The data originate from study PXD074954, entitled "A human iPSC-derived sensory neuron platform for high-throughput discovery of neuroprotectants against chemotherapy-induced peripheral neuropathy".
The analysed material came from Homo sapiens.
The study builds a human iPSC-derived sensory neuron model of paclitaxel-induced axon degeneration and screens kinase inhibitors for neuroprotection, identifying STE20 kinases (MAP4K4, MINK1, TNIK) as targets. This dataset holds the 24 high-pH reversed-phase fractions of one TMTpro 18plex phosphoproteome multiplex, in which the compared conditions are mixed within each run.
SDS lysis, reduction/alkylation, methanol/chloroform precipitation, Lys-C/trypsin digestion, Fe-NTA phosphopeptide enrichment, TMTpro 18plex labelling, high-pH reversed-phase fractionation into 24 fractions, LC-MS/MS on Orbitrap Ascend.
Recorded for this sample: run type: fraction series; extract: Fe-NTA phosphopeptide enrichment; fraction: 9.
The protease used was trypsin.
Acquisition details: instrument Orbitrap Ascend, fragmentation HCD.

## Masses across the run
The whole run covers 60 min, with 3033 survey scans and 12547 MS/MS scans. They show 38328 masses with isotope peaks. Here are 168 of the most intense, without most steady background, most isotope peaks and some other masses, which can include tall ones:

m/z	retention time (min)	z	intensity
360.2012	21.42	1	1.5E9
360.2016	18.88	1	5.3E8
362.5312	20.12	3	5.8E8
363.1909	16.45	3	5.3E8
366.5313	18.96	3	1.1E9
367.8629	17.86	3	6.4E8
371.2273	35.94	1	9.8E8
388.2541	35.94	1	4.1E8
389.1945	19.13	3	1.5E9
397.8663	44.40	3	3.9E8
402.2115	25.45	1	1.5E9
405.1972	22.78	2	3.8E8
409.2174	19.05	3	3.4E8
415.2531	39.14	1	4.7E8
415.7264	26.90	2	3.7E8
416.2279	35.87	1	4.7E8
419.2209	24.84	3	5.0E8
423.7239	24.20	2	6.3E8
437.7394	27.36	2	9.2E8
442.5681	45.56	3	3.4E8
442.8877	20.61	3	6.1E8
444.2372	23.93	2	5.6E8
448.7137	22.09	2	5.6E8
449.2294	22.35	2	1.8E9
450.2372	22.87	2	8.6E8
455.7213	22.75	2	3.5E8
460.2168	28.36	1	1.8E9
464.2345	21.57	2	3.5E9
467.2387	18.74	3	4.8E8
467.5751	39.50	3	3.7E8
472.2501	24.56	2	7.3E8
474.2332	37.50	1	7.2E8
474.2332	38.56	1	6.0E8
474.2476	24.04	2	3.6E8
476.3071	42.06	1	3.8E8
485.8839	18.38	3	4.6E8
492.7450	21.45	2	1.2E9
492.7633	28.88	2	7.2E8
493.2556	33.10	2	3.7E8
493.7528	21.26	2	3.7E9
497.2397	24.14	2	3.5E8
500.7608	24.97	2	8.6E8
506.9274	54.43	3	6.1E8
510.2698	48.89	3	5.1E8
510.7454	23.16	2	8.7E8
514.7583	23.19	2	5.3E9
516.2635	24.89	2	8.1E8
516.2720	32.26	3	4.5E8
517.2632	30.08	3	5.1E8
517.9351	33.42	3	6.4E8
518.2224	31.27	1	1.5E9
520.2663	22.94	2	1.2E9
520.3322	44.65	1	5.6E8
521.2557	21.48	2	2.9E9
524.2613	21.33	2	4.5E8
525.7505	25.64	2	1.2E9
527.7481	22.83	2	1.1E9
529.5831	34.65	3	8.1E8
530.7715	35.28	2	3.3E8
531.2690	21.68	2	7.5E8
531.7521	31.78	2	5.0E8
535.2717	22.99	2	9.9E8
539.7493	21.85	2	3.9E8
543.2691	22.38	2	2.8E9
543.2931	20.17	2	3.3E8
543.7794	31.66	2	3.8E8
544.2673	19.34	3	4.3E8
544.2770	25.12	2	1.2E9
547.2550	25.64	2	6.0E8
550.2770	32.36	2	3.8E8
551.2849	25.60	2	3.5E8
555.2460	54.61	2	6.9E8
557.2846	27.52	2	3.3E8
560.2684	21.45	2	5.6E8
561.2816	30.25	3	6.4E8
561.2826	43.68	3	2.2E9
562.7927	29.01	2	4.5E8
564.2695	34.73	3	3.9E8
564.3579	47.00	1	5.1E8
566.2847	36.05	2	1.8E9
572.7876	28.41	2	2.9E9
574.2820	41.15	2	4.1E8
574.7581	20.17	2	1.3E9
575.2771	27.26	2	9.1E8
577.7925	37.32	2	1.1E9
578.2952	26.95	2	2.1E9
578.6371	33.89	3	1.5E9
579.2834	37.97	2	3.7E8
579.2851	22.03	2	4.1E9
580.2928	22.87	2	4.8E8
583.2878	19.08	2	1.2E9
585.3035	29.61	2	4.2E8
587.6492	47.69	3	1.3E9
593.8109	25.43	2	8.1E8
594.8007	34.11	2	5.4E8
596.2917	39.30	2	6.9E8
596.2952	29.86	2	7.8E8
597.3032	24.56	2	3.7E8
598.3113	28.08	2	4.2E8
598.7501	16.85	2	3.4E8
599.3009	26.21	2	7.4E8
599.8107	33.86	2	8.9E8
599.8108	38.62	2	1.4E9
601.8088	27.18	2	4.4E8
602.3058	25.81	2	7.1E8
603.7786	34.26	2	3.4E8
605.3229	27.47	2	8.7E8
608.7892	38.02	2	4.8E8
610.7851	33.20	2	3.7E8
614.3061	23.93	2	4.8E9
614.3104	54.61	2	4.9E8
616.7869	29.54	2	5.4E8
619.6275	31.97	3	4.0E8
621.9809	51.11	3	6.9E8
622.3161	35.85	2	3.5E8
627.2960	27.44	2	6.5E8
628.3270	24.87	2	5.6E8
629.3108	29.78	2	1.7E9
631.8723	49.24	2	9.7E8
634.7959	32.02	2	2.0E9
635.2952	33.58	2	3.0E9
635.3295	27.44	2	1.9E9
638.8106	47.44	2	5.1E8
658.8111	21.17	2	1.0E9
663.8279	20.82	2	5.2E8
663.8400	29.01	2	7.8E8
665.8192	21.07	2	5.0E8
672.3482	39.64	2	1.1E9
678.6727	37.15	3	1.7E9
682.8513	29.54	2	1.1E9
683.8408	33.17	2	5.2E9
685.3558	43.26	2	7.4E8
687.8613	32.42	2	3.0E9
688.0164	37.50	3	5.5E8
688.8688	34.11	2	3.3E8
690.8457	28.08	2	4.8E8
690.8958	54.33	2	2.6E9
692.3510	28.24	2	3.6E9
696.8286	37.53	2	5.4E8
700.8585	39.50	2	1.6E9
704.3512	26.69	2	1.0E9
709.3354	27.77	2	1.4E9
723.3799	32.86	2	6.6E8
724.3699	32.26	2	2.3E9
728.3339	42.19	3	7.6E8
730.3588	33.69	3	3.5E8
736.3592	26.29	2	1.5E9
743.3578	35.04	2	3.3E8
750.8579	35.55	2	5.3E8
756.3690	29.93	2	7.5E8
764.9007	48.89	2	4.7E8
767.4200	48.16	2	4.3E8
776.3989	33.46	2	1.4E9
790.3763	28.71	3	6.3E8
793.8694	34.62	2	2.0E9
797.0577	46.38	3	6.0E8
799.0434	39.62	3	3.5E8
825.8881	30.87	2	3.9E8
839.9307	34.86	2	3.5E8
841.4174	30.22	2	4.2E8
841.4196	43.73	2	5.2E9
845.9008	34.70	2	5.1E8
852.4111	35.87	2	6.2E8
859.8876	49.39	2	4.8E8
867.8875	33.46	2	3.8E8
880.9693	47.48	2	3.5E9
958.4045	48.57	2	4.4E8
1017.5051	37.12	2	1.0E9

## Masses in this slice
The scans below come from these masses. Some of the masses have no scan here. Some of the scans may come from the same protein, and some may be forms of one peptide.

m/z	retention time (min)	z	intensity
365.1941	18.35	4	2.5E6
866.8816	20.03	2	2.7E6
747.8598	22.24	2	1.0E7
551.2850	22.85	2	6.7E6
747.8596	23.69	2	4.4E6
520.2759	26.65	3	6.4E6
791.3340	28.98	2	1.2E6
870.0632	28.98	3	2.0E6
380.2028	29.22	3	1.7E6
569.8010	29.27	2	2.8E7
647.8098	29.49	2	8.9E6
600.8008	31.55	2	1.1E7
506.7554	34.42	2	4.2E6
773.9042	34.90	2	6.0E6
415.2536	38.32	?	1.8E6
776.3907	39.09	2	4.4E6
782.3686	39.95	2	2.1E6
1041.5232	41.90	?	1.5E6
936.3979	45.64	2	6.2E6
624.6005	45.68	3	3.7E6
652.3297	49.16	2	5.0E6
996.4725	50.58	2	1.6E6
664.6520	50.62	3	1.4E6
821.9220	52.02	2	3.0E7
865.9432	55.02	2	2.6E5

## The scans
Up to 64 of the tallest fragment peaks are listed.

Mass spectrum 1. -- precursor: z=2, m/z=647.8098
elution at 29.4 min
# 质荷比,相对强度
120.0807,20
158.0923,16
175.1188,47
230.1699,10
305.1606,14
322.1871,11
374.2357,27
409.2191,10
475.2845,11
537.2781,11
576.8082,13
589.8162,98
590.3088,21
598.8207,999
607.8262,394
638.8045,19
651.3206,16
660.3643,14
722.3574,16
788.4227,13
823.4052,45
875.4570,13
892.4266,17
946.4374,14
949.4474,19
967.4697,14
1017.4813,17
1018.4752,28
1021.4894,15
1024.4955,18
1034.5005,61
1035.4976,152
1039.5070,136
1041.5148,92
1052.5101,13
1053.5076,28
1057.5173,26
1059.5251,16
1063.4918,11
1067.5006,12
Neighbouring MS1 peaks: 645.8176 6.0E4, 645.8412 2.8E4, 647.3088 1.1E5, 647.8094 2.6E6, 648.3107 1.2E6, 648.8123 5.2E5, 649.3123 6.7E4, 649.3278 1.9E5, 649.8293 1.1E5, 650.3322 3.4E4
Annotated peaks: 175.1188: y1; 322.1871: y2; 409.2191: y3; 537.2781: y4; 651.3206: y5; 722.3574: y6; 823.4052: y7; 158.0923: y1-NH3; 305.1606: y2-NH3; 475.2845: b2-H3PO4; 660.3643: b4-H3PO4; 788.4227: b5-H3PO4; 875.4570: b6-H3PO4; 598.8207: prec-H3PO4^2; 638.8045: prec-H2O^2; 120.0807: Imm-F
Candidates, best first:
1. [TMTpro]-S[Phospho]TANQSFR (prob. 0.99)
Source protein: Rho-associated protein kinase 1 (ROCK1, Q13464)

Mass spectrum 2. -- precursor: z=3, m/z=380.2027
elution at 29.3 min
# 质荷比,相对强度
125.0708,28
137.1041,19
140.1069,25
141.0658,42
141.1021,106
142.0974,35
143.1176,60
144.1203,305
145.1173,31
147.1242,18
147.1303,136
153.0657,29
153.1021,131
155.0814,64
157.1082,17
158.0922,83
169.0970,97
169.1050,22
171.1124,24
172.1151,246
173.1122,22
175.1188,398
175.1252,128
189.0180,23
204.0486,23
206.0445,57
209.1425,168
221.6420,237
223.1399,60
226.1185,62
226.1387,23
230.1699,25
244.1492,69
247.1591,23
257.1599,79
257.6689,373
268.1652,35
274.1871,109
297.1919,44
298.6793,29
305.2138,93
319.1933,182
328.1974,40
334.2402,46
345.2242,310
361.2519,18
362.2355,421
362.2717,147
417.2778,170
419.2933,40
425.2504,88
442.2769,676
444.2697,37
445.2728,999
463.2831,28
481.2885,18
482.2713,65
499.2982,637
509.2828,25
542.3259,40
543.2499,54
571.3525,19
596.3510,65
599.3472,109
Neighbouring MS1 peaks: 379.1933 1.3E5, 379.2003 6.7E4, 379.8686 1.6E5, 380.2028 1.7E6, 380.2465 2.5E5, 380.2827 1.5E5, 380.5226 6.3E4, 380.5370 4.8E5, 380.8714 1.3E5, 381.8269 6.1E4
Annotated peaks: 175.1188: y1; 274.1871: y2; 345.2242: y3; 442.2769: y4; 221.6420: y4^2; 499.2982: y5; 596.3510: y6; 298.6793: y6^2; 362.2355: b1; 543.2499: b2; 157.1082: y1-H2O; 158.0922: y1-NH3; 257.1599: y2-NH3; 328.1974: y3-NH3; 425.2504: y4-NH3; 482.2713: y5-NH3; 445.2728: b2-H3PO4; 542.3259: b3-H3PO4; 599.3472: b4-H3PO4; 334.2402: a1; 141.1021: internal-PA-CO; 143.1176: internal-AV-CO; 155.0814: internal-PG; 169.0970: internal-PA; 171.1124: internal-AV; 226.1185: internal-GPA; 268.1652: internal-PAV; 305.2138: cleaved tag
Candidates, best first:
1. [TMTpro]-GT[Phospho]PGPAVR (prob. 0.99)
Source protein: Calpain-5 (CAPN5, O15484)

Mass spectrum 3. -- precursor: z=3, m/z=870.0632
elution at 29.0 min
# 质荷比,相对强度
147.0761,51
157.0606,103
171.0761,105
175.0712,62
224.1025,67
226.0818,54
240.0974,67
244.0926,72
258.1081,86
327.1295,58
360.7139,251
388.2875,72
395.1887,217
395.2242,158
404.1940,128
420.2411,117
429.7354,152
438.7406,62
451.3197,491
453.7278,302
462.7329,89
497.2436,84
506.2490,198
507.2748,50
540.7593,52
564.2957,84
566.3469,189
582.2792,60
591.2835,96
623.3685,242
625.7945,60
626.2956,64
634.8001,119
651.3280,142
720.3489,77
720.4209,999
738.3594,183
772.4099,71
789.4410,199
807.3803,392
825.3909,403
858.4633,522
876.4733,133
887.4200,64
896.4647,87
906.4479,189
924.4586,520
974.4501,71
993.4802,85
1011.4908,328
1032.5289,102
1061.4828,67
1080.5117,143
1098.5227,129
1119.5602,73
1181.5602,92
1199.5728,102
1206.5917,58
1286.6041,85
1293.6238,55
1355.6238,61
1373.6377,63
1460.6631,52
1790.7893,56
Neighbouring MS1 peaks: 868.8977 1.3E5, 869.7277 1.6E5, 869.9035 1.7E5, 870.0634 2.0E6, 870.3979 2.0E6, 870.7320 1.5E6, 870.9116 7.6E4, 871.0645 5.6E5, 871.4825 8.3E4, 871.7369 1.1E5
Annotated peaks: 451.3197: y1; 566.3469: y2; 623.3685: y3; 720.4209: y4; 360.7139: y4^2; 887.4200: y5; 974.4501: y6; 1061.4828: y7; 420.2411: b1; 507.2748: b2; 564.2957: b3; 651.3280: b4; 738.3594: b5; 825.3909: b6; 924.4586: b7; 1011.4908: b8; 1098.5227: b9; 1199.5728: b10; 1286.6041: b11; 1373.6377: b12; 1460.6631: b13; 789.4410: y5-H3PO4; 395.2242: y5-H3PO4^2; 876.4733: y6-H3PO4; 438.7406: y6-H3PO4^2; 720.3489: b5-H2O; 807.3803: b6-H2O; 906.4479: b7-H2O; 993.4802: b8-H2O; 1080.5117: b9-H2O; 1181.5602: b10-H2O; 1355.6238: b12-H2O; 1790.7893: b17-H3PO4; 896.4647: a7; 147.0761: internal-SS-CO; 157.0606: internal-SS-H2O; 175.0712: internal-SS
Candidates, best first:
1. [TMTpro]-DSGSSSVSSTSSSSSSS[Phospho]PGDK[TMTpro] (prob. 0.99)
Source protein: Zinc finger protein 703 (ZNF703, Q9H7S9)

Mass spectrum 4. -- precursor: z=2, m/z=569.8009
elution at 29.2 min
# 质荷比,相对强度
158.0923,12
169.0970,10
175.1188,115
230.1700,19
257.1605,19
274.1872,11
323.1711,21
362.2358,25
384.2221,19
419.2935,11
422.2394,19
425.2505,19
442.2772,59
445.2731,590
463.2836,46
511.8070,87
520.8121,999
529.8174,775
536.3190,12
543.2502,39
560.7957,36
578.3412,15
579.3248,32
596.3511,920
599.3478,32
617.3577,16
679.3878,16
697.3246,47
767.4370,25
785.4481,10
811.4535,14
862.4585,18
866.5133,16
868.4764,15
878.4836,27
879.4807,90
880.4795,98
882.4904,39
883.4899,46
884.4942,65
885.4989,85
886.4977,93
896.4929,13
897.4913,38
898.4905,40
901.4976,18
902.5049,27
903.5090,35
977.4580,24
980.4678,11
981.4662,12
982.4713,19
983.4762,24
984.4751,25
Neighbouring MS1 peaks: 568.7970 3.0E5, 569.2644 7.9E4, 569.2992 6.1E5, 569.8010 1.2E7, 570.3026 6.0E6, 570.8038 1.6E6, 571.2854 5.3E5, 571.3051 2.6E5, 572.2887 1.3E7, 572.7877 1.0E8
Same neutral mass as scan 2, at another charge and at about the same time. The peaks in common include that scan's b1, b2, y1, y2, y4 and y6.
Annotated peaks: 175.1188: y1; 274.1872: y2; 442.2772: y4; 596.3511: y6; 362.2358: b1; 543.2502: b2; 697.3246: b4; 158.0923: y1-NH3; 257.1605: y2-NH3; 425.2505: y4-NH3; 579.3248: y6-NH3; 679.3878: y7-H3PO4; 445.2731: b2-H3PO4; 599.3478: b4-H3PO4; 767.4370: b6-H3PO4; 866.5133: b7-H3PO4; 520.8121: prec-H3PO4^2; 560.7957: prec-H2O^2; 169.0970: internal-PA; 323.1711: internal-PGPA; 422.2394: internal-PGPAV
Candidates, best first:
1. [TMTpro]-GT[Phospho]PGPAVR (prob. 0.99)
Source protein: Calpain-5 (CAPN5, O15484)

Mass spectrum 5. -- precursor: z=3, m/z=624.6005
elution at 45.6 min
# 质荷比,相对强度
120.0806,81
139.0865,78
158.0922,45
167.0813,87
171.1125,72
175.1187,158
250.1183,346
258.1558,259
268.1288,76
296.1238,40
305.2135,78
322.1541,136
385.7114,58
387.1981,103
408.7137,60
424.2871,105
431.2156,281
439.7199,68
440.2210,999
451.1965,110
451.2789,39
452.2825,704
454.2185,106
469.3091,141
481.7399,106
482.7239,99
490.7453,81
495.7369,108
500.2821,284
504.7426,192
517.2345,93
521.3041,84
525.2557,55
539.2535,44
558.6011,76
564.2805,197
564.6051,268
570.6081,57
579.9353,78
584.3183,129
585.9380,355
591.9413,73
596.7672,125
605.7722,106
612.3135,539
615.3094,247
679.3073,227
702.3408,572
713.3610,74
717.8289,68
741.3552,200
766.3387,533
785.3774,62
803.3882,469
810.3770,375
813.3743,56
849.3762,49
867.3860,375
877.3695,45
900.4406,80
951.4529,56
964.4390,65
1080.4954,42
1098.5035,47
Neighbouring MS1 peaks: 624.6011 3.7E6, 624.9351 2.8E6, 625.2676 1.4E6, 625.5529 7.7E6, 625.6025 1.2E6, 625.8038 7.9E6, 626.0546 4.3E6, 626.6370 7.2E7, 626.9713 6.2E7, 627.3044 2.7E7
Annotated peaks: 175.1187: y1; 322.1541: y2; 451.1965: y3; 564.2805: y4; 679.3073: y5; 766.3387: y6; 867.3860: y7; 964.4390: y8; 482.7239: y8^2; 452.2825: b1; 612.3135: b2; 741.3552: b3; 158.0922: y1-NH3; 258.1558: y2-CH4SO; 387.1981: y3-CH4SO; 500.2821: y4-CH4SO; 615.3094: y5-CH4SO; 702.3408: y6-CH4SO; 803.3882: y7-CH4SO; 849.3762: y7-H2O; 900.4406: y8-CH4SO; 517.2345: y9-H3PO4^2; 810.3770: b4-H3PO4; 424.2871: a1; 584.3183: a2; 713.3610: a3; 591.9413: prec-H3PO4^3; 120.0806: Imm-F; 305.2135: cleaved tag
Candidates, best first:
1. [TMTpro]-FC[Carbamidomethyl]ES[Phospho]PTSDLEM[Oxidation]R (prob. 0.99)
Source protein: Zinc finger protein 608 (ZNF608, Q9ULD9)

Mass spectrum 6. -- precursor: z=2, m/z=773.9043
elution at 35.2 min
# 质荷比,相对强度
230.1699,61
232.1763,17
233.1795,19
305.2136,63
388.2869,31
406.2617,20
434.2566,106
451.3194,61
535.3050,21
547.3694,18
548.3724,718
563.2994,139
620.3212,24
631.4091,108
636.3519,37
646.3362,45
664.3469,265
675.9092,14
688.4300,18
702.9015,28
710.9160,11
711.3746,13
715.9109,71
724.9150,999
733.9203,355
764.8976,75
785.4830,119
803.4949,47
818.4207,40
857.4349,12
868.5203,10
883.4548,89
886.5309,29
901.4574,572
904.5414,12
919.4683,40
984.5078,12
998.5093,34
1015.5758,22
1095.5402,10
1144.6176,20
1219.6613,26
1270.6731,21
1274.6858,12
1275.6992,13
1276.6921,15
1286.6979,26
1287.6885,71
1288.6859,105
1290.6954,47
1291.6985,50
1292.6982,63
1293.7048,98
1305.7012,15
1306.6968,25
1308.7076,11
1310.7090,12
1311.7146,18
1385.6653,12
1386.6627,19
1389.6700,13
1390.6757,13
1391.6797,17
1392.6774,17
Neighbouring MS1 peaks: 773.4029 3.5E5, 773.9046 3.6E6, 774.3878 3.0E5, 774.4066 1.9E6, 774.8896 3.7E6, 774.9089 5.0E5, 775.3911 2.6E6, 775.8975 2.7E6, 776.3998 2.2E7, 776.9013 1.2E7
Annotated peaks: 451.3194: y1; 548.3724: y2; 883.4548: y5; 984.5078: y6; 434.2566: b1; 563.2994: b2; 664.3469: b3; 818.4207: b5; 631.4091: y3-H3PO4; 711.3746: y3-H2O; 688.4300: y4-H3PO4; 785.4830: y5-H3PO4; 886.5309: y6-H3PO4; 1015.5758: y7-H3PO4; 1095.5402: y7-H2O; 646.3362: b3-H2O; 901.4574: b6-H3PO4; 998.5093: b7-H3PO4; 406.2617: a1; 535.3050: a2; 636.3519: a3; 724.9150: prec-H3PO4^2; 764.8976: prec-H2O^2; 305.2136: cleaved tag
Candidates, best first:
1. [TMTpro]-EETPGT[Phospho]PK[TMTpro] (prob. 0.99)
Source protein: Translocation protein SEC62 (SEC62, Q99442)

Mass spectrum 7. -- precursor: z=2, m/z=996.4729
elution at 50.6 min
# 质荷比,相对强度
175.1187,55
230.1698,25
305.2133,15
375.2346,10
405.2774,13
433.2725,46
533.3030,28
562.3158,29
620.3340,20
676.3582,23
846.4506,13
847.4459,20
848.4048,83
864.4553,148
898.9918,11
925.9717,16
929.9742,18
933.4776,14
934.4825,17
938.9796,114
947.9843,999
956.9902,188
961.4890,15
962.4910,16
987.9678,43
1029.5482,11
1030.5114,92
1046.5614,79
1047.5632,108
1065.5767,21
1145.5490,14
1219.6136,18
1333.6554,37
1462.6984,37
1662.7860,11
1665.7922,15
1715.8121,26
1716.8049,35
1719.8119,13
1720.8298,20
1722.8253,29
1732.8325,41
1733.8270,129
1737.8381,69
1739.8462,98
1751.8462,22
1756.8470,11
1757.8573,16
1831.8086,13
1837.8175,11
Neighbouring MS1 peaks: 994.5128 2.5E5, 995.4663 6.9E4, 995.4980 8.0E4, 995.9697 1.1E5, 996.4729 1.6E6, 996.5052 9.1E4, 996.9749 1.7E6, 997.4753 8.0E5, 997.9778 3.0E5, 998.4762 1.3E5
Annotated peaks: 175.1187: y1; 375.2346: y3; 533.3030: y5; 620.3340: y6; 864.4553: y8; 433.2725: b1; 562.3158: b2; 676.3582: b3; 848.4048: b5; 961.4890: b6; 846.4506: y8-H2O; 933.4776: y9-H3PO4; 1046.5614: y10-H3PO4; 1030.5114: b7-H3PO4; 405.2774: a1; 305.2133: cleaved tag; 962.4910: b6 M+1
Candidates, best first:
1. [TMTpro]-QENGDLS[Phospho]PFSGTSLR (prob. 0.99)
Source protein: Isoform 2 of 1-phosphatidylinositol 4,5-bisphosphate phosphodiesterase gamma-1 (PLCG1, P19174-2)

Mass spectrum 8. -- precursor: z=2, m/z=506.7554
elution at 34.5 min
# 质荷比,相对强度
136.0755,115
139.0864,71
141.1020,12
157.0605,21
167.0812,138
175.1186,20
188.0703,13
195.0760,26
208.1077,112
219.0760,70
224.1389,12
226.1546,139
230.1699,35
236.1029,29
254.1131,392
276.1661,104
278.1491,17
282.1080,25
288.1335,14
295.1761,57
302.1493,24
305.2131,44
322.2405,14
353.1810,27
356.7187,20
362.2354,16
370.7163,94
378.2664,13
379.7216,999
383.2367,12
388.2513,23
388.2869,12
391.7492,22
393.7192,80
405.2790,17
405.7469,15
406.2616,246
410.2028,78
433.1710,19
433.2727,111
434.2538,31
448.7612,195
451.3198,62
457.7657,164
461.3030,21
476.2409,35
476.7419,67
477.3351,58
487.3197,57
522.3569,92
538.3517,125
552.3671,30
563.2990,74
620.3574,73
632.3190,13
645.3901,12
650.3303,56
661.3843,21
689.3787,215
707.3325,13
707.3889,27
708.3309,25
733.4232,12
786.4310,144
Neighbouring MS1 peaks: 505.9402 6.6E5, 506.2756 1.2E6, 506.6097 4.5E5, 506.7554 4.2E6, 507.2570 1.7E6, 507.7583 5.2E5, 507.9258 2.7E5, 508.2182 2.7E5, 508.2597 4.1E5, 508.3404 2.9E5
Annotated peaks: nothing assigned
Candidates, best first: no reliable match

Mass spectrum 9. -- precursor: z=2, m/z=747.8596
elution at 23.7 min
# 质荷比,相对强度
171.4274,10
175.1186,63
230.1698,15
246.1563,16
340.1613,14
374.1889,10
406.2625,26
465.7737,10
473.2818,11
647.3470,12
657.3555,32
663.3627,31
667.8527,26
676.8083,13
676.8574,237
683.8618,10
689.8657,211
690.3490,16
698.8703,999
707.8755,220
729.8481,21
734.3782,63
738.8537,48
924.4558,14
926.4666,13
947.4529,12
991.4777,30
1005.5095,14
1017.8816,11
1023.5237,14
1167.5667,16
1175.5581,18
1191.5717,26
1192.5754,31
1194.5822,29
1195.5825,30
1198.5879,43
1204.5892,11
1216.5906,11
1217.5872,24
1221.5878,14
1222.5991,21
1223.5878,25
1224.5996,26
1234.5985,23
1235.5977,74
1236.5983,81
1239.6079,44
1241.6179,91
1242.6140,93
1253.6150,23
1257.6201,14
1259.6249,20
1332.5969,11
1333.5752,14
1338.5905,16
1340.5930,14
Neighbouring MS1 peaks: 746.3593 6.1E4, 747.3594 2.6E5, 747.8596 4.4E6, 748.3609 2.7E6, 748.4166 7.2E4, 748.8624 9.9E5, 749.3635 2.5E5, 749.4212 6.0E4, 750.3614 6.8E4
Annotated peaks: 175.1186: y1; 246.1563: y2; 473.2818: y4; 647.3470: y6; 734.3782: y7; 406.2625: b1; 991.4777: y10-H3PO4; 663.3627: b4-H3PO4; 924.4558: b7-H3PO4; 1023.5237: b8-H3PO4; 698.8703: prec-H3PO4^2; 738.8537: prec-H2O^2
Candidates, best first:
1. [TMTpro]-TSTS[Phospho]SSSVQAR (prob. 0.40)
2. [TMTpro]-TS[Phospho]TSSSSVQAR (prob. 0.35)
3. [TMTpro]-TST[Phospho]SSSSVQAR (prob. 0.20)
The site of the modification is ambiguous.
Source protein: Apoptotic chromatin condensation inducer in the nucleus (ACIN1, Q9UKV3)

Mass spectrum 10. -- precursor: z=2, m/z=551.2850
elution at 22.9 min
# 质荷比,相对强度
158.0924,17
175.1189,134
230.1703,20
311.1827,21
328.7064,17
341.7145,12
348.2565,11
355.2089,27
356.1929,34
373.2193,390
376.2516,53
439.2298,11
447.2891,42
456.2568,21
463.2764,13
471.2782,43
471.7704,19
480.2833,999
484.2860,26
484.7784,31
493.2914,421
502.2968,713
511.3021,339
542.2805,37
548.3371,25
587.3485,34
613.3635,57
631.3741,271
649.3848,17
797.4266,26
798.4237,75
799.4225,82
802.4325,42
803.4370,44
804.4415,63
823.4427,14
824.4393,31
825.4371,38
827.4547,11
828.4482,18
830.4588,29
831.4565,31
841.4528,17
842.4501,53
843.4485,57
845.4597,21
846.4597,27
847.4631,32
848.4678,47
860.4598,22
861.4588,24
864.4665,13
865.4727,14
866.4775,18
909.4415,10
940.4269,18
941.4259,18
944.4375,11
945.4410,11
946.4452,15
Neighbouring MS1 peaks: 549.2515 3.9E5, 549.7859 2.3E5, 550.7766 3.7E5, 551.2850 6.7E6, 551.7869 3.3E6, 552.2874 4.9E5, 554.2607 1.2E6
Annotated peaks: 175.1189: y1; 373.2193: y3; 376.2516: b1; 447.2891: b2; 548.3371: b3; 158.0924: y1-NH3; 355.2089: y3-H2O; 356.1929: y3-NH3; 456.2568: y4-H3PO4; 631.3741: b4-H3PO4; 909.4415: b6-H2O; 348.2565: a1; 502.2968: prec-H3PO4^2; 542.2805: prec-H2O^2
Candidates, best first:
1. [TMTpro]-AATT[Phospho]PTR (prob. 0.95)
Source protein: Nucleolar and coiled-body phosphoprotein 1 (NOLC1, Q14978)

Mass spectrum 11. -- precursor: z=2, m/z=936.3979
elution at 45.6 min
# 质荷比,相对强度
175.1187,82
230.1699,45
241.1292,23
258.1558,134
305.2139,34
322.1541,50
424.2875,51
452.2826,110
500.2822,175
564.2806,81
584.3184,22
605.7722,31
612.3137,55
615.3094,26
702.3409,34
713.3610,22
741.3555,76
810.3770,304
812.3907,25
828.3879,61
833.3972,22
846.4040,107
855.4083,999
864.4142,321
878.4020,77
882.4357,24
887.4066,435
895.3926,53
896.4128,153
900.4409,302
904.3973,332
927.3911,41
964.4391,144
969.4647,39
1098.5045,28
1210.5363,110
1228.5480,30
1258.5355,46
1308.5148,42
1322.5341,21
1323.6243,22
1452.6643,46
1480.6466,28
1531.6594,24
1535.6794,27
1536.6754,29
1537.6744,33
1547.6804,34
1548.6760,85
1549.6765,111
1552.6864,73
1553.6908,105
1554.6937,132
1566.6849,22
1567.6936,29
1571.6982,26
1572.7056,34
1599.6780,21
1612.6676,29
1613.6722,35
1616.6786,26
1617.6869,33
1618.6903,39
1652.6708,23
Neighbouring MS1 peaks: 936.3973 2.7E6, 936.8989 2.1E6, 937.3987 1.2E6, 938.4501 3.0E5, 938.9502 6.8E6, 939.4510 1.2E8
The same neutral mass as scan 5, at another charge and at about the same time. The peaks in common include scan 5's b1, b2, b3, y1, y2, y4 and y8.
Annotated peaks: 175.1187: y1; 322.1541: y2; 564.2806: y4; 964.4391: y8; 452.2826: b1; 612.3137: b2; 741.3555: b3; 1308.5148: b8; 258.1558: y2-CH4SO; 500.2822: y4-CH4SO; 615.3094: y5-CH4SO; 702.3409: y6-CH4SO; 900.4409: y8-CH4SO; 1322.5341: y11-H3PO4; 810.3770: b4-H3PO4; 1210.5363: b8-H3PO4; 1323.6243: b9-H3PO4; 1452.6643: b10-H3PO4; 424.2875: a1; 584.3184: a2; 713.3610: a3; 887.4066: prec-H3PO4^2; 904.3973: prec-CH4SO^2; 927.3911: prec-H2O^2; 305.2139: cleaved tag
Candidates, best first:
1. [TMTpro]-FC[Carbamidomethyl]ES[Phospho]PTSDLEM[Oxidation]R (prob. 0.95)
Source protein: Zinc finger protein 608 (ZNF608, Q9ULD9)

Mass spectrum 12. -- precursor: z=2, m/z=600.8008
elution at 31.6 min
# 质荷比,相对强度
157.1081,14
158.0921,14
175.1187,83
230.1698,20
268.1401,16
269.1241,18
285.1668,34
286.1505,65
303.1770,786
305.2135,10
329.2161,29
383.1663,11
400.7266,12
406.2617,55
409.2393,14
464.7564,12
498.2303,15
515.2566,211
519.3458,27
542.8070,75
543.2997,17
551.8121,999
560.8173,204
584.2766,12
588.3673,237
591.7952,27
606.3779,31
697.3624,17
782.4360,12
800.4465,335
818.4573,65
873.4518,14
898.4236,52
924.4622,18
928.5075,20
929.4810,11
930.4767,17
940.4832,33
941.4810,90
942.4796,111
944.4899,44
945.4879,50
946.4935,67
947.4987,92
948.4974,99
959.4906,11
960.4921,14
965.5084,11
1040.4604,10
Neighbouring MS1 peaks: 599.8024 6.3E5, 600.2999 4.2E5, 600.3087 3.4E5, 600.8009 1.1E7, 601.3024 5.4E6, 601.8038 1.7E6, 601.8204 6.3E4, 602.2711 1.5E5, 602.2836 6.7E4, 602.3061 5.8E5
Annotated peaks: 175.1187: y1; 303.1770: y2; 515.2566: y4; 406.2617: b1; 519.3458: b2; 898.4236: b5; 157.1081: y1-H2O; 158.0921: y1-NH3; 285.1668: y2-H2O; 286.1505: y2-NH3; 498.2303: y4-NH3; 584.2766: y5-H3PO4; 697.3624: y6-H3PO4; 588.3673: b3-H3PO4; 800.4465: b5-H3PO4; 928.5075: b6-H3PO4; 551.8121: prec-H3PO4^2; 591.7952: prec-H2O^2; 305.2135: cleaved tag
Candidates, best first:
1. [TMTpro]-TLS[Phospho]PDQR (prob. 0.99)
Source protein: Inhibitor of growth protein 5 (ING5, Q8WYH8)

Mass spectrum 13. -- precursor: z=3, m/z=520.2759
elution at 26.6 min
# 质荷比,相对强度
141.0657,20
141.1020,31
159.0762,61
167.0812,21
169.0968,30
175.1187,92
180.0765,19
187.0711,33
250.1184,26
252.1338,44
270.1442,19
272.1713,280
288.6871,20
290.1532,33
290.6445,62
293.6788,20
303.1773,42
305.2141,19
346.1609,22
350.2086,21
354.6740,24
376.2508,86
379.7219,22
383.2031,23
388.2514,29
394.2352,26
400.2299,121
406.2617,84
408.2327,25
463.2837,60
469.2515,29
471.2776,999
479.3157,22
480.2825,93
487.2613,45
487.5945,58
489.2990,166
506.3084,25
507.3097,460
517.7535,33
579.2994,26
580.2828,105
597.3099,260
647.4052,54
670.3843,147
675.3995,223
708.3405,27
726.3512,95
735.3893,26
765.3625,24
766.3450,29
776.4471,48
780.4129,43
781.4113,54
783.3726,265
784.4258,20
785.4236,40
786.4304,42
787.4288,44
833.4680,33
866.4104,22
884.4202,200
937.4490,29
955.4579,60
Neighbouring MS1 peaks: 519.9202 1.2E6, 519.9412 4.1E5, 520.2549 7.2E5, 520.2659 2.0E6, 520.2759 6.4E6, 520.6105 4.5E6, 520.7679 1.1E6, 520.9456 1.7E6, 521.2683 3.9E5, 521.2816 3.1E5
Annotated peaks: 175.1187: y1; 303.1773: y3; 400.2299: y4; 469.2515: y5; 597.3099: y6; 726.3512: y7; 783.3726: y8; 884.4202: y9; 955.4579: y10; 406.2617: b1; 507.3097: b2; 675.3995: b4; 776.4471: b5; 833.4680: b6; 383.2031: y4-NH3; 579.2994: y6-H2O; 580.2828: y6-NH3; 290.1532: y6-H2O^2; 290.6445: y6-NH3^2; 708.3405: y7-H2O; 354.6740: y7-H2O^2; 765.3625: y8-H2O; 766.3450: y8-NH3; 866.4104: y9-H2O; 937.4490: y10-H2O; 517.7535: y11-H2O^2; 489.2990: b2-H2O; 479.3157: a2; 647.4052: a4; 141.0657: internal-TG-H2O; 141.1020: internal-PA-CO; 159.0762: internal-TG; 167.0812: internal-S[Dehydrated]P; 169.0968: internal-PA; 187.0711: internal-GE; 252.1338: internal-TPA-H2O; 270.1442: internal-TPA; 305.2141: cleaved tag
Candidates, best first:
1. [TMTpro]-TTPATGEQS[Dehydrated]PGAR (prob. 0.70)
Source protein: NEDD4-like E3 ubiquitin-protein ligase WWP2 (WWP2, O00308), if the peptide is right

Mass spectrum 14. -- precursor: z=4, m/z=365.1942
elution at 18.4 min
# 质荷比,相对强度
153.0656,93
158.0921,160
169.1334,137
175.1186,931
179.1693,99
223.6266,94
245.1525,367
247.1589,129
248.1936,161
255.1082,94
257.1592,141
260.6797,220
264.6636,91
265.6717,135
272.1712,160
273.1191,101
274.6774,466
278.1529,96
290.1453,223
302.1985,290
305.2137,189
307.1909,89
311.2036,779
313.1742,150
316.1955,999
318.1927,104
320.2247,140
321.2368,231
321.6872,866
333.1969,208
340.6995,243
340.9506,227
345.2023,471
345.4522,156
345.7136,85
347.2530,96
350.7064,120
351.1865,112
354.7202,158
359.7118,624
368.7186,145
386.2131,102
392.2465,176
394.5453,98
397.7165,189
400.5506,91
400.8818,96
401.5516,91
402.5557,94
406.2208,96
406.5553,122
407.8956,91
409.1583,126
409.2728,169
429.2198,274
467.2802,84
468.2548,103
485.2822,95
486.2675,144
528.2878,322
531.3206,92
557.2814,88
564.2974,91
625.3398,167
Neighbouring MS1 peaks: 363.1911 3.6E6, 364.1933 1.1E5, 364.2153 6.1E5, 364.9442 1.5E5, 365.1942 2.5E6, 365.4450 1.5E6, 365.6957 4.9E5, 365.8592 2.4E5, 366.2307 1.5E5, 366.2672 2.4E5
Annotated peaks: 175.1186: y1; 290.1453: y2; 223.6266: y3^2; 321.6872: y5^2; 392.2465: b1; 274.6774: b2^2; 318.1927: b3^2; 158.0921: y1-NH3; 273.1191: y2-NH3; 429.2198: y3-NH3; 528.2878: y4-NH3; 625.3398: y5-NH3; 313.1742: y5-NH3^2; 531.3206: b2-NH3; 265.6717: b2-H2O^2; 359.7118: b4-H3PO4^2; 340.6995: prec-H3PO4^4; 468.2548: internal-PVRD; 305.2137: cleaved tag; 340.9506: prec-H3PO4^4 M+1
Candidates, best first:
1. [TMTpro]-SRST[Phospho]PVRDR (prob. 0.90)
2. [TMTpro]-SRS[Phospho]TPVRDR (prob. 0.10)
The site of the modification is ambiguous.
Source protein: Apoptotic chromatin condensation inducer in the nucleus (ACIN1, Q9UKV3)

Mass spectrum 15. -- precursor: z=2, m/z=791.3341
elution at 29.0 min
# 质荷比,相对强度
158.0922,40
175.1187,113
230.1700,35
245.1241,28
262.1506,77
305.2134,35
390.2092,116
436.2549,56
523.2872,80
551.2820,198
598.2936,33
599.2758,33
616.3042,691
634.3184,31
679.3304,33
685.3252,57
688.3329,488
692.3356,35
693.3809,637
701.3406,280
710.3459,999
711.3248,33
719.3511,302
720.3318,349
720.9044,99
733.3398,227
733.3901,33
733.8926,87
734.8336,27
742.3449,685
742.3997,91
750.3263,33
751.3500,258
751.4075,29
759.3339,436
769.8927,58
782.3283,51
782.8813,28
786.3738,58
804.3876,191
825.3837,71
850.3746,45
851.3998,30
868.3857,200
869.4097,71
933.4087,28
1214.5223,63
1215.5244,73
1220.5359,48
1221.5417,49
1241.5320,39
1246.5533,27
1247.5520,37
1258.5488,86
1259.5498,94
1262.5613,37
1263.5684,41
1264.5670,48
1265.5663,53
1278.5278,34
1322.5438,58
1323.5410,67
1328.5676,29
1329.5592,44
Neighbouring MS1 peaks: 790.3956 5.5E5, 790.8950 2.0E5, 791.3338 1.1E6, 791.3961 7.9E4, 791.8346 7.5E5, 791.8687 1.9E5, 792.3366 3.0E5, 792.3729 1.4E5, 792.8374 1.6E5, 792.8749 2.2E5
Annotated peaks: 175.1187: y1; 262.1506: y2; 390.2092: y3; 616.3042: y5; 436.2549: b1; 551.2820: b2; 158.0922: y1-NH3; 245.1241: y2-NH3; 598.2936: y5-H2O; 599.2758: y5-NH3; 685.3252: y6-H3PO4; 786.3738: y7-H3PO4; 933.4087: y8-H3PO4; 634.3184: b3-CH4SO; 868.3857: b5-H3PO4; 523.2872: a2; 742.3449: prec-H3PO4^2; 759.3339: prec-CH4SO^2; 782.3283: prec-H2O^2; 305.2134: cleaved tag
Candidates, best first:
1. [TMTpro]-MDM[Oxidation]TS[Phospho]PEQSR (prob. 0.98)
Source protein: Chromosome alignment-maintaining phosphoprotein 1 (CHAMP1, Q96JM3)

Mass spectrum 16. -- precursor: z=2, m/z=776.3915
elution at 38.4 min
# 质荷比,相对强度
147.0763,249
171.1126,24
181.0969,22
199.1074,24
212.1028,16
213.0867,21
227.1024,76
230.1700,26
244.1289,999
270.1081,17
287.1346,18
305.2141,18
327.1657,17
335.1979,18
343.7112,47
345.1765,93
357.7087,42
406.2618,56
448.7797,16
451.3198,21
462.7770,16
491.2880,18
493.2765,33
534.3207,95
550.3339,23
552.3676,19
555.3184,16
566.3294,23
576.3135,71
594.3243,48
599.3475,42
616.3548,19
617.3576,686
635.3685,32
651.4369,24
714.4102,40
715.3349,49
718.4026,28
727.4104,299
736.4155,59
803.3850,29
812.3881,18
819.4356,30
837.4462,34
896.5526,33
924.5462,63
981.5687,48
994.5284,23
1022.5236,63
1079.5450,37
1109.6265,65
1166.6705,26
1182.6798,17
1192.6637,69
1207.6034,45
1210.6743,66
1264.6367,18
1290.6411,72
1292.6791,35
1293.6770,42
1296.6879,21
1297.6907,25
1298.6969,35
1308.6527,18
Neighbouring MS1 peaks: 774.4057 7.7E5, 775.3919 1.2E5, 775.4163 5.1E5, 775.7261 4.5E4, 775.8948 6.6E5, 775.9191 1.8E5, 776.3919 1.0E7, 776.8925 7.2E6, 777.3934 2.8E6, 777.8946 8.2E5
Annotated peaks: 147.0763: y1; 244.1289: y2; 345.1765: y3; 837.4462: y8; 406.2618: b1; 534.3207: b2; 715.3349: b3; 812.3881: b4; 1022.5236: b6; 1079.5450: b7; 1207.6034: b8; 1308.6527: b9; 227.1024: y2-NH3; 327.1657: y3-H2O; 819.4356: y8-H2O; 617.3576: b3-H3PO4; 714.4102: b4-H3PO4; 924.5462: b6-H3PO4; 981.5687: b7-H3PO4; 1109.6265: b8-H3PO4; 1210.6743: b9-H3PO4; 1290.6411: b9-H2O; 994.5284: a6; 171.1126: internal-LG; 181.0969: internal-TP-H2O; 199.1074: internal-TP; 287.1346: internal-GQT; 493.2765: internal-PPLGQ; 594.3243: internal-PPLGQT; 305.2141: cleaved tag
Candidates, best first:
1. [TMTpro]-TQT[Phospho]PPLGQTPQ (prob. 0.99)
Source protein: Eukaryotic translation initiation factor 4 gamma 2 (EIF4G2, P78344)

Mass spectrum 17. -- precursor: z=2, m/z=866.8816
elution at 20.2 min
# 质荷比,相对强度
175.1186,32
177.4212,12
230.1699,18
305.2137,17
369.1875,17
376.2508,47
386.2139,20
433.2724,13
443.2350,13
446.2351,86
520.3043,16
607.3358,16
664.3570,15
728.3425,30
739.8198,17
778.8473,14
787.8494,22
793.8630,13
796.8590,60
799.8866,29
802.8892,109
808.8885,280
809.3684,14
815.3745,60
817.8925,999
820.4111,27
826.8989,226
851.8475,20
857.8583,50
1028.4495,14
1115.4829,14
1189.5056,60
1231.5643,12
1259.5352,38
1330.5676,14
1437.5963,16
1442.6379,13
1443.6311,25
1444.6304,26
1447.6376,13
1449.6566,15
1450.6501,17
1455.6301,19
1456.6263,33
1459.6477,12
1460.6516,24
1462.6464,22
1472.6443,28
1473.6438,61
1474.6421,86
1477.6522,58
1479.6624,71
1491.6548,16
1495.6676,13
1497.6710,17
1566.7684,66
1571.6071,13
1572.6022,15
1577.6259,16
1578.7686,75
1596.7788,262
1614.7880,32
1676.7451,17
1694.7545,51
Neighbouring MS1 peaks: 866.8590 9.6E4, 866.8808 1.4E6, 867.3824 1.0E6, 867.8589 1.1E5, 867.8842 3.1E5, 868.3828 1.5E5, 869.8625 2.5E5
Annotated peaks: 175.1186: y1; 386.2139: y4; 443.2350: y5; 728.3425: y10; 815.3745: y11; 376.2508: b1; 433.2724: b2; 520.3043: b3; 607.3358: b4; 664.3570: b5; 369.1875: y4-NH3; 1028.4495: y14-H3PO4; 1115.4829: y15-H3PO4; 1259.5352: y17-H3PO4; 820.4111: b7-H3PO4; 817.8925: prec-H3PO4^2; 305.2137: cleaved tag
Candidates, best first:
1. [TMTpro]-AGSSGSS[Phospho]SGGGGGGPGGR (prob. 0.60)
2. [TMTpro]-AGSSGS[Phospho]SSGGGGGGPGGR (prob. 0.40)
The site of the modification is ambiguous.
Source protein: Protein PRRC2A (PRRC2A, P48634)

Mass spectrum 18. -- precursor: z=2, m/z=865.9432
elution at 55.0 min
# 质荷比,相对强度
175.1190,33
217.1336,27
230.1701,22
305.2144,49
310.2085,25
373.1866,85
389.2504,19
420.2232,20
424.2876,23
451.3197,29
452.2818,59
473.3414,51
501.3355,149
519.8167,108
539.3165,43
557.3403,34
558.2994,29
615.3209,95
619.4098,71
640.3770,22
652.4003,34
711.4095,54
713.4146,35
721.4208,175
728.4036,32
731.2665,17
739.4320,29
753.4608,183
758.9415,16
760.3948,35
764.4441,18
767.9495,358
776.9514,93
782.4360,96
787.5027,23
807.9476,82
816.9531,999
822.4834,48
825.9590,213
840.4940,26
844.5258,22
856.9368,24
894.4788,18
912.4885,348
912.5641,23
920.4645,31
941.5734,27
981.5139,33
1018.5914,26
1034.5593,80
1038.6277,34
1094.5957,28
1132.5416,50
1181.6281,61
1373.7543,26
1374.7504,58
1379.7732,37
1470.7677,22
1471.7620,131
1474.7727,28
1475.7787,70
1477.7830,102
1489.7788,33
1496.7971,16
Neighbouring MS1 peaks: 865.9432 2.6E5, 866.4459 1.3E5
Annotated peaks: 175.1190: y1; 558.2994: y5; 615.3209: y6; 728.4036: y7; 912.4885: y9; 452.2818: b1; 539.3165: b2; 652.4003: b3; 894.4788: y9-H2O; 981.5139: y10-H3PO4; 1094.5957: y11-H3PO4; 1181.6281: y12-H3PO4; 721.4208: b4-H3PO4; 1018.5914: b7-H3PO4; 424.2876: a1; 816.9531: prec-H3PO4^2; 856.9368: prec-H2O^2; 305.2144: cleaved tag
Candidates, best first:
1. [TMTpro]-FSLS[Phospho]PSLGPQASR (prob. 0.95)
Source protein: Protein FAM53C (FAM53C, Q9NYF3)

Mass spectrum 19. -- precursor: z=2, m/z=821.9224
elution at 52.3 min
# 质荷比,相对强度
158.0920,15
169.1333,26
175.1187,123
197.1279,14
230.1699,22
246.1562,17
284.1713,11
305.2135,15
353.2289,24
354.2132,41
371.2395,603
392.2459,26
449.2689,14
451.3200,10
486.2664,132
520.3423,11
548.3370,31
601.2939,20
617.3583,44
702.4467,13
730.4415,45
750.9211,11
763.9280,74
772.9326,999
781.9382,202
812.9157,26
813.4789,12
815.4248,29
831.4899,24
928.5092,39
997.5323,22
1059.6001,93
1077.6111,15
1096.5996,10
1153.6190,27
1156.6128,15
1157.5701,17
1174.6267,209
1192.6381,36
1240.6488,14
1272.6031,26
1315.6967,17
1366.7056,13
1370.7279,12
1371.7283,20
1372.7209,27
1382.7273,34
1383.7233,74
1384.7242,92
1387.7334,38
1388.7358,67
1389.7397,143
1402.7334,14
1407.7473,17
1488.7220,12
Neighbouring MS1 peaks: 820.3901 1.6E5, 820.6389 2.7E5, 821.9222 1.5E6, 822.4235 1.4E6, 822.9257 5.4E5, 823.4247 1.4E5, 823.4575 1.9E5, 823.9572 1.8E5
Annotated peaks: 175.1187: y1; 371.2395: y3; 486.2664: y4; 601.2939: y5; 815.4248: y7; 928.5092: y8; 392.2459: b1; 449.2689: b2; 548.3370: b3; 1157.5701: b8; 1272.6031: b9; 158.0920: y1-NH3; 353.2289: y3-H2O; 354.2132: y3-NH3; 997.5323: y9-H3PO4; 1096.5996: y10-H3PO4; 1153.6190: y11-H3PO4; 617.3583: b4-H3PO4; 730.4415: b5-H3PO4; 831.4899: b6-H3PO4; 1059.6001: b8-H3PO4; 1174.6267: b9-H3PO4; 520.3423: a3; 772.9326: prec-H3PO4^2; 812.9157: prec-H2O^2; 169.1333: internal-PV-CO; 197.1279: internal-PV; 305.2135: cleaved tag
Candidates, best first:
1. [TMTpro]-SGVS[Phospho]ITIDDPVR (prob. 0.99)
Source protein: Apoptotic chromatin condensation inducer in the nucleus (ACIN1, Q9UKV3)

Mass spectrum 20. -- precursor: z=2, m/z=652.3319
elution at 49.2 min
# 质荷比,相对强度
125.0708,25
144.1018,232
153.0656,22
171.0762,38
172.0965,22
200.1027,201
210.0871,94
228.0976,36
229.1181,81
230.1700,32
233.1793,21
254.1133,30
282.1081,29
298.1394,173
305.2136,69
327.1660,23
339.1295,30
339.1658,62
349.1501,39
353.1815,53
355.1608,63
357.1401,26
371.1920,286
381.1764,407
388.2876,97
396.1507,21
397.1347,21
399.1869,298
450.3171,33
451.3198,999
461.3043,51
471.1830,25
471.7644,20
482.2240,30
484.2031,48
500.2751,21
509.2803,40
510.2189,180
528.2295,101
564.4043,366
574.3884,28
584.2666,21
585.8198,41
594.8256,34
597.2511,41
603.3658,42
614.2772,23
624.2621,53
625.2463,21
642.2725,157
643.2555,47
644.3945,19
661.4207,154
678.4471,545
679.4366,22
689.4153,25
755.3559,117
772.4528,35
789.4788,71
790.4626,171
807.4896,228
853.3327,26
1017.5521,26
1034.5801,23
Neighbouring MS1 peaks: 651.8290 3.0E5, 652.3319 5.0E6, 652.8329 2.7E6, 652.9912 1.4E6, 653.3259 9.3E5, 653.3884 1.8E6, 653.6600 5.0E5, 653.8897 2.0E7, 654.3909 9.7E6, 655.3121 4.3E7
Annotated peaks: nothing assigned
Candidates, best first: no peptide assigned

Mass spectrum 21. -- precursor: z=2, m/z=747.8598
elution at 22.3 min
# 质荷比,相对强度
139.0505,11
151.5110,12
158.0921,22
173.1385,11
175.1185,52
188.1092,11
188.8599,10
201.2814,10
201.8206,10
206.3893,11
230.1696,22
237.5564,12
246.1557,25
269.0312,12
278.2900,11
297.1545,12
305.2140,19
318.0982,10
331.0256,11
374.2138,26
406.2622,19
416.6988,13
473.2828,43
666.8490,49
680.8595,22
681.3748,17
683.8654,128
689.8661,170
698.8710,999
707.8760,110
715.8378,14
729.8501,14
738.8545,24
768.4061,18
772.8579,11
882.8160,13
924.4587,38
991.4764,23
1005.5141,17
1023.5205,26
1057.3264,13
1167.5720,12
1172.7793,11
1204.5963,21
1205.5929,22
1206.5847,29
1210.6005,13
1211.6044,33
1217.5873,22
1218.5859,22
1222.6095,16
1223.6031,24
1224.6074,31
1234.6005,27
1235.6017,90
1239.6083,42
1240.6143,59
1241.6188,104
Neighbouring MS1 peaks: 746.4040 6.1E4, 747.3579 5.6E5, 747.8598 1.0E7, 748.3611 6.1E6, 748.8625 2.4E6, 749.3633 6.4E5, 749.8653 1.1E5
Annotated peaks: 175.1185: y1; 246.1557: y2; 374.2138: y3; 473.2828: y4; 406.2622: b1; 681.3748: b4; 768.4061: b5; 158.0921: y1-NH3; 991.4764: y10-H3PO4; 924.4587: b7-H3PO4; 1023.5205: b8-H3PO4; 698.8710: prec-H3PO4^2; 738.8545: prec-H2O^2; 305.2140: cleaved tag
Candidates, best first:
1. [TMTpro]-TSTSSSS[Phospho]VQAR (prob. 0.55)
2. [TMTpro]-TSTSSS[Phospho]SVQAR (prob. 0.40)
The site of the modification is ambiguous.
Source protein: Apoptotic chromatin condensation inducer in the nucleus (ACIN1, Q9UKV3)

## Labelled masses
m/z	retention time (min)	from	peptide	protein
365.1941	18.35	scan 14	[TMTpro]-SRST[Phospho]PVRDR (site uncertain)	ACIN1
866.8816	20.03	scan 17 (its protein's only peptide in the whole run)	[TMTpro]-AGSSGSS[Phospho]SGGGGGGPGGR (site uncertain)	PRRC2A (rests on one peptide)
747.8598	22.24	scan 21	[TMTpro]-TSTSSSS[Phospho]VQAR (site uncertain)	ACIN1
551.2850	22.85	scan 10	[TMTpro]-AATT[Phospho]PTR	NOLC1
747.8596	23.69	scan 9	[TMTpro]-TSTS[Phospho]SSSVQAR (site uncertain)	ACIN1
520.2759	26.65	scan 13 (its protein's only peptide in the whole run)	[TMTpro]-TTPATGEQS[Dehydrated]PGAR (uncertain)	WWP2, if the peptide is right (rests on one peptide)
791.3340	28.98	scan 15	[TMTpro]-MDM[Oxidation]TS[Phospho]PEQSR	CHAMP1
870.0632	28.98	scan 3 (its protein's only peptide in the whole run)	[TMTpro]-DSGSSSVSSTSSSSSSS[Phospho]PGDK[TMTpro]	ZNF703 (rests on one peptide)
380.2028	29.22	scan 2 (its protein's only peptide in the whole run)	[TMTpro]-GT[Phospho]PGPAVR	CAPN5 (rests on one peptide)
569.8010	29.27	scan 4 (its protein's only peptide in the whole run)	[TMTpro]-GT[Phospho]PGPAVR	CAPN5 (rests on one peptide)
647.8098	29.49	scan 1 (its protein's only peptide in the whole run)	[TMTpro]-S[Phospho]TANQSFR	ROCK1 (rests on one peptide)
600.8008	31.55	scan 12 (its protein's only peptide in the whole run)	[TMTpro]-TLS[Phospho]PDQR	ING5 (rests on one peptide)
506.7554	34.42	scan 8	not assigned	-
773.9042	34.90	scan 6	[TMTpro]-EETPGT[Phospho]PK[TMTpro]	SEC62
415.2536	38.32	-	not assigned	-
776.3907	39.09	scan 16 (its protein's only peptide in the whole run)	[TMTpro]-TQT[Phospho]PPLGQTPQ	EIF4G2 (rests on one peptide)
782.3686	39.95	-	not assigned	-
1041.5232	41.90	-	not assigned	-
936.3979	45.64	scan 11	[TMTpro]-FC[Carbamidomethyl]ES[Phospho]PTSDLEM[Oxidation]R	ZNF608
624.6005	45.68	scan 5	[TMTpro]-FC[Carbamidomethyl]ES[Phospho]PTSDLEM[Oxidation]R	ZNF608
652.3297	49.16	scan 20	not assigned	-
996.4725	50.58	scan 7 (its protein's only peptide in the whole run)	[TMTpro]-QENGDLS[Phospho]PFSGTSLR	PLCG1 (rests on one peptide)
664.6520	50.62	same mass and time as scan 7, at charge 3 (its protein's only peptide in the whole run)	[TMTpro]-QENGDLS[Phospho]PFSGTSLR	PLCG1 (rests on one peptide)
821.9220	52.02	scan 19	[TMTpro]-SGVS[Phospho]ITIDDPVR	ACIN1
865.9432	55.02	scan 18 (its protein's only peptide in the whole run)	[TMTpro]-FSLS[Phospho]PSLGPQASR	FAM53C (rests on one peptide)

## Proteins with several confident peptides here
- Scans 9, 14, 19 and 21: 3 peptides of Apoptotic chromatin condensation inducer in the nucleus (ACIN1, Q9UKV3). These scans cover residues 697-707, 987-998 and 1329-1337 of its 1341 residues.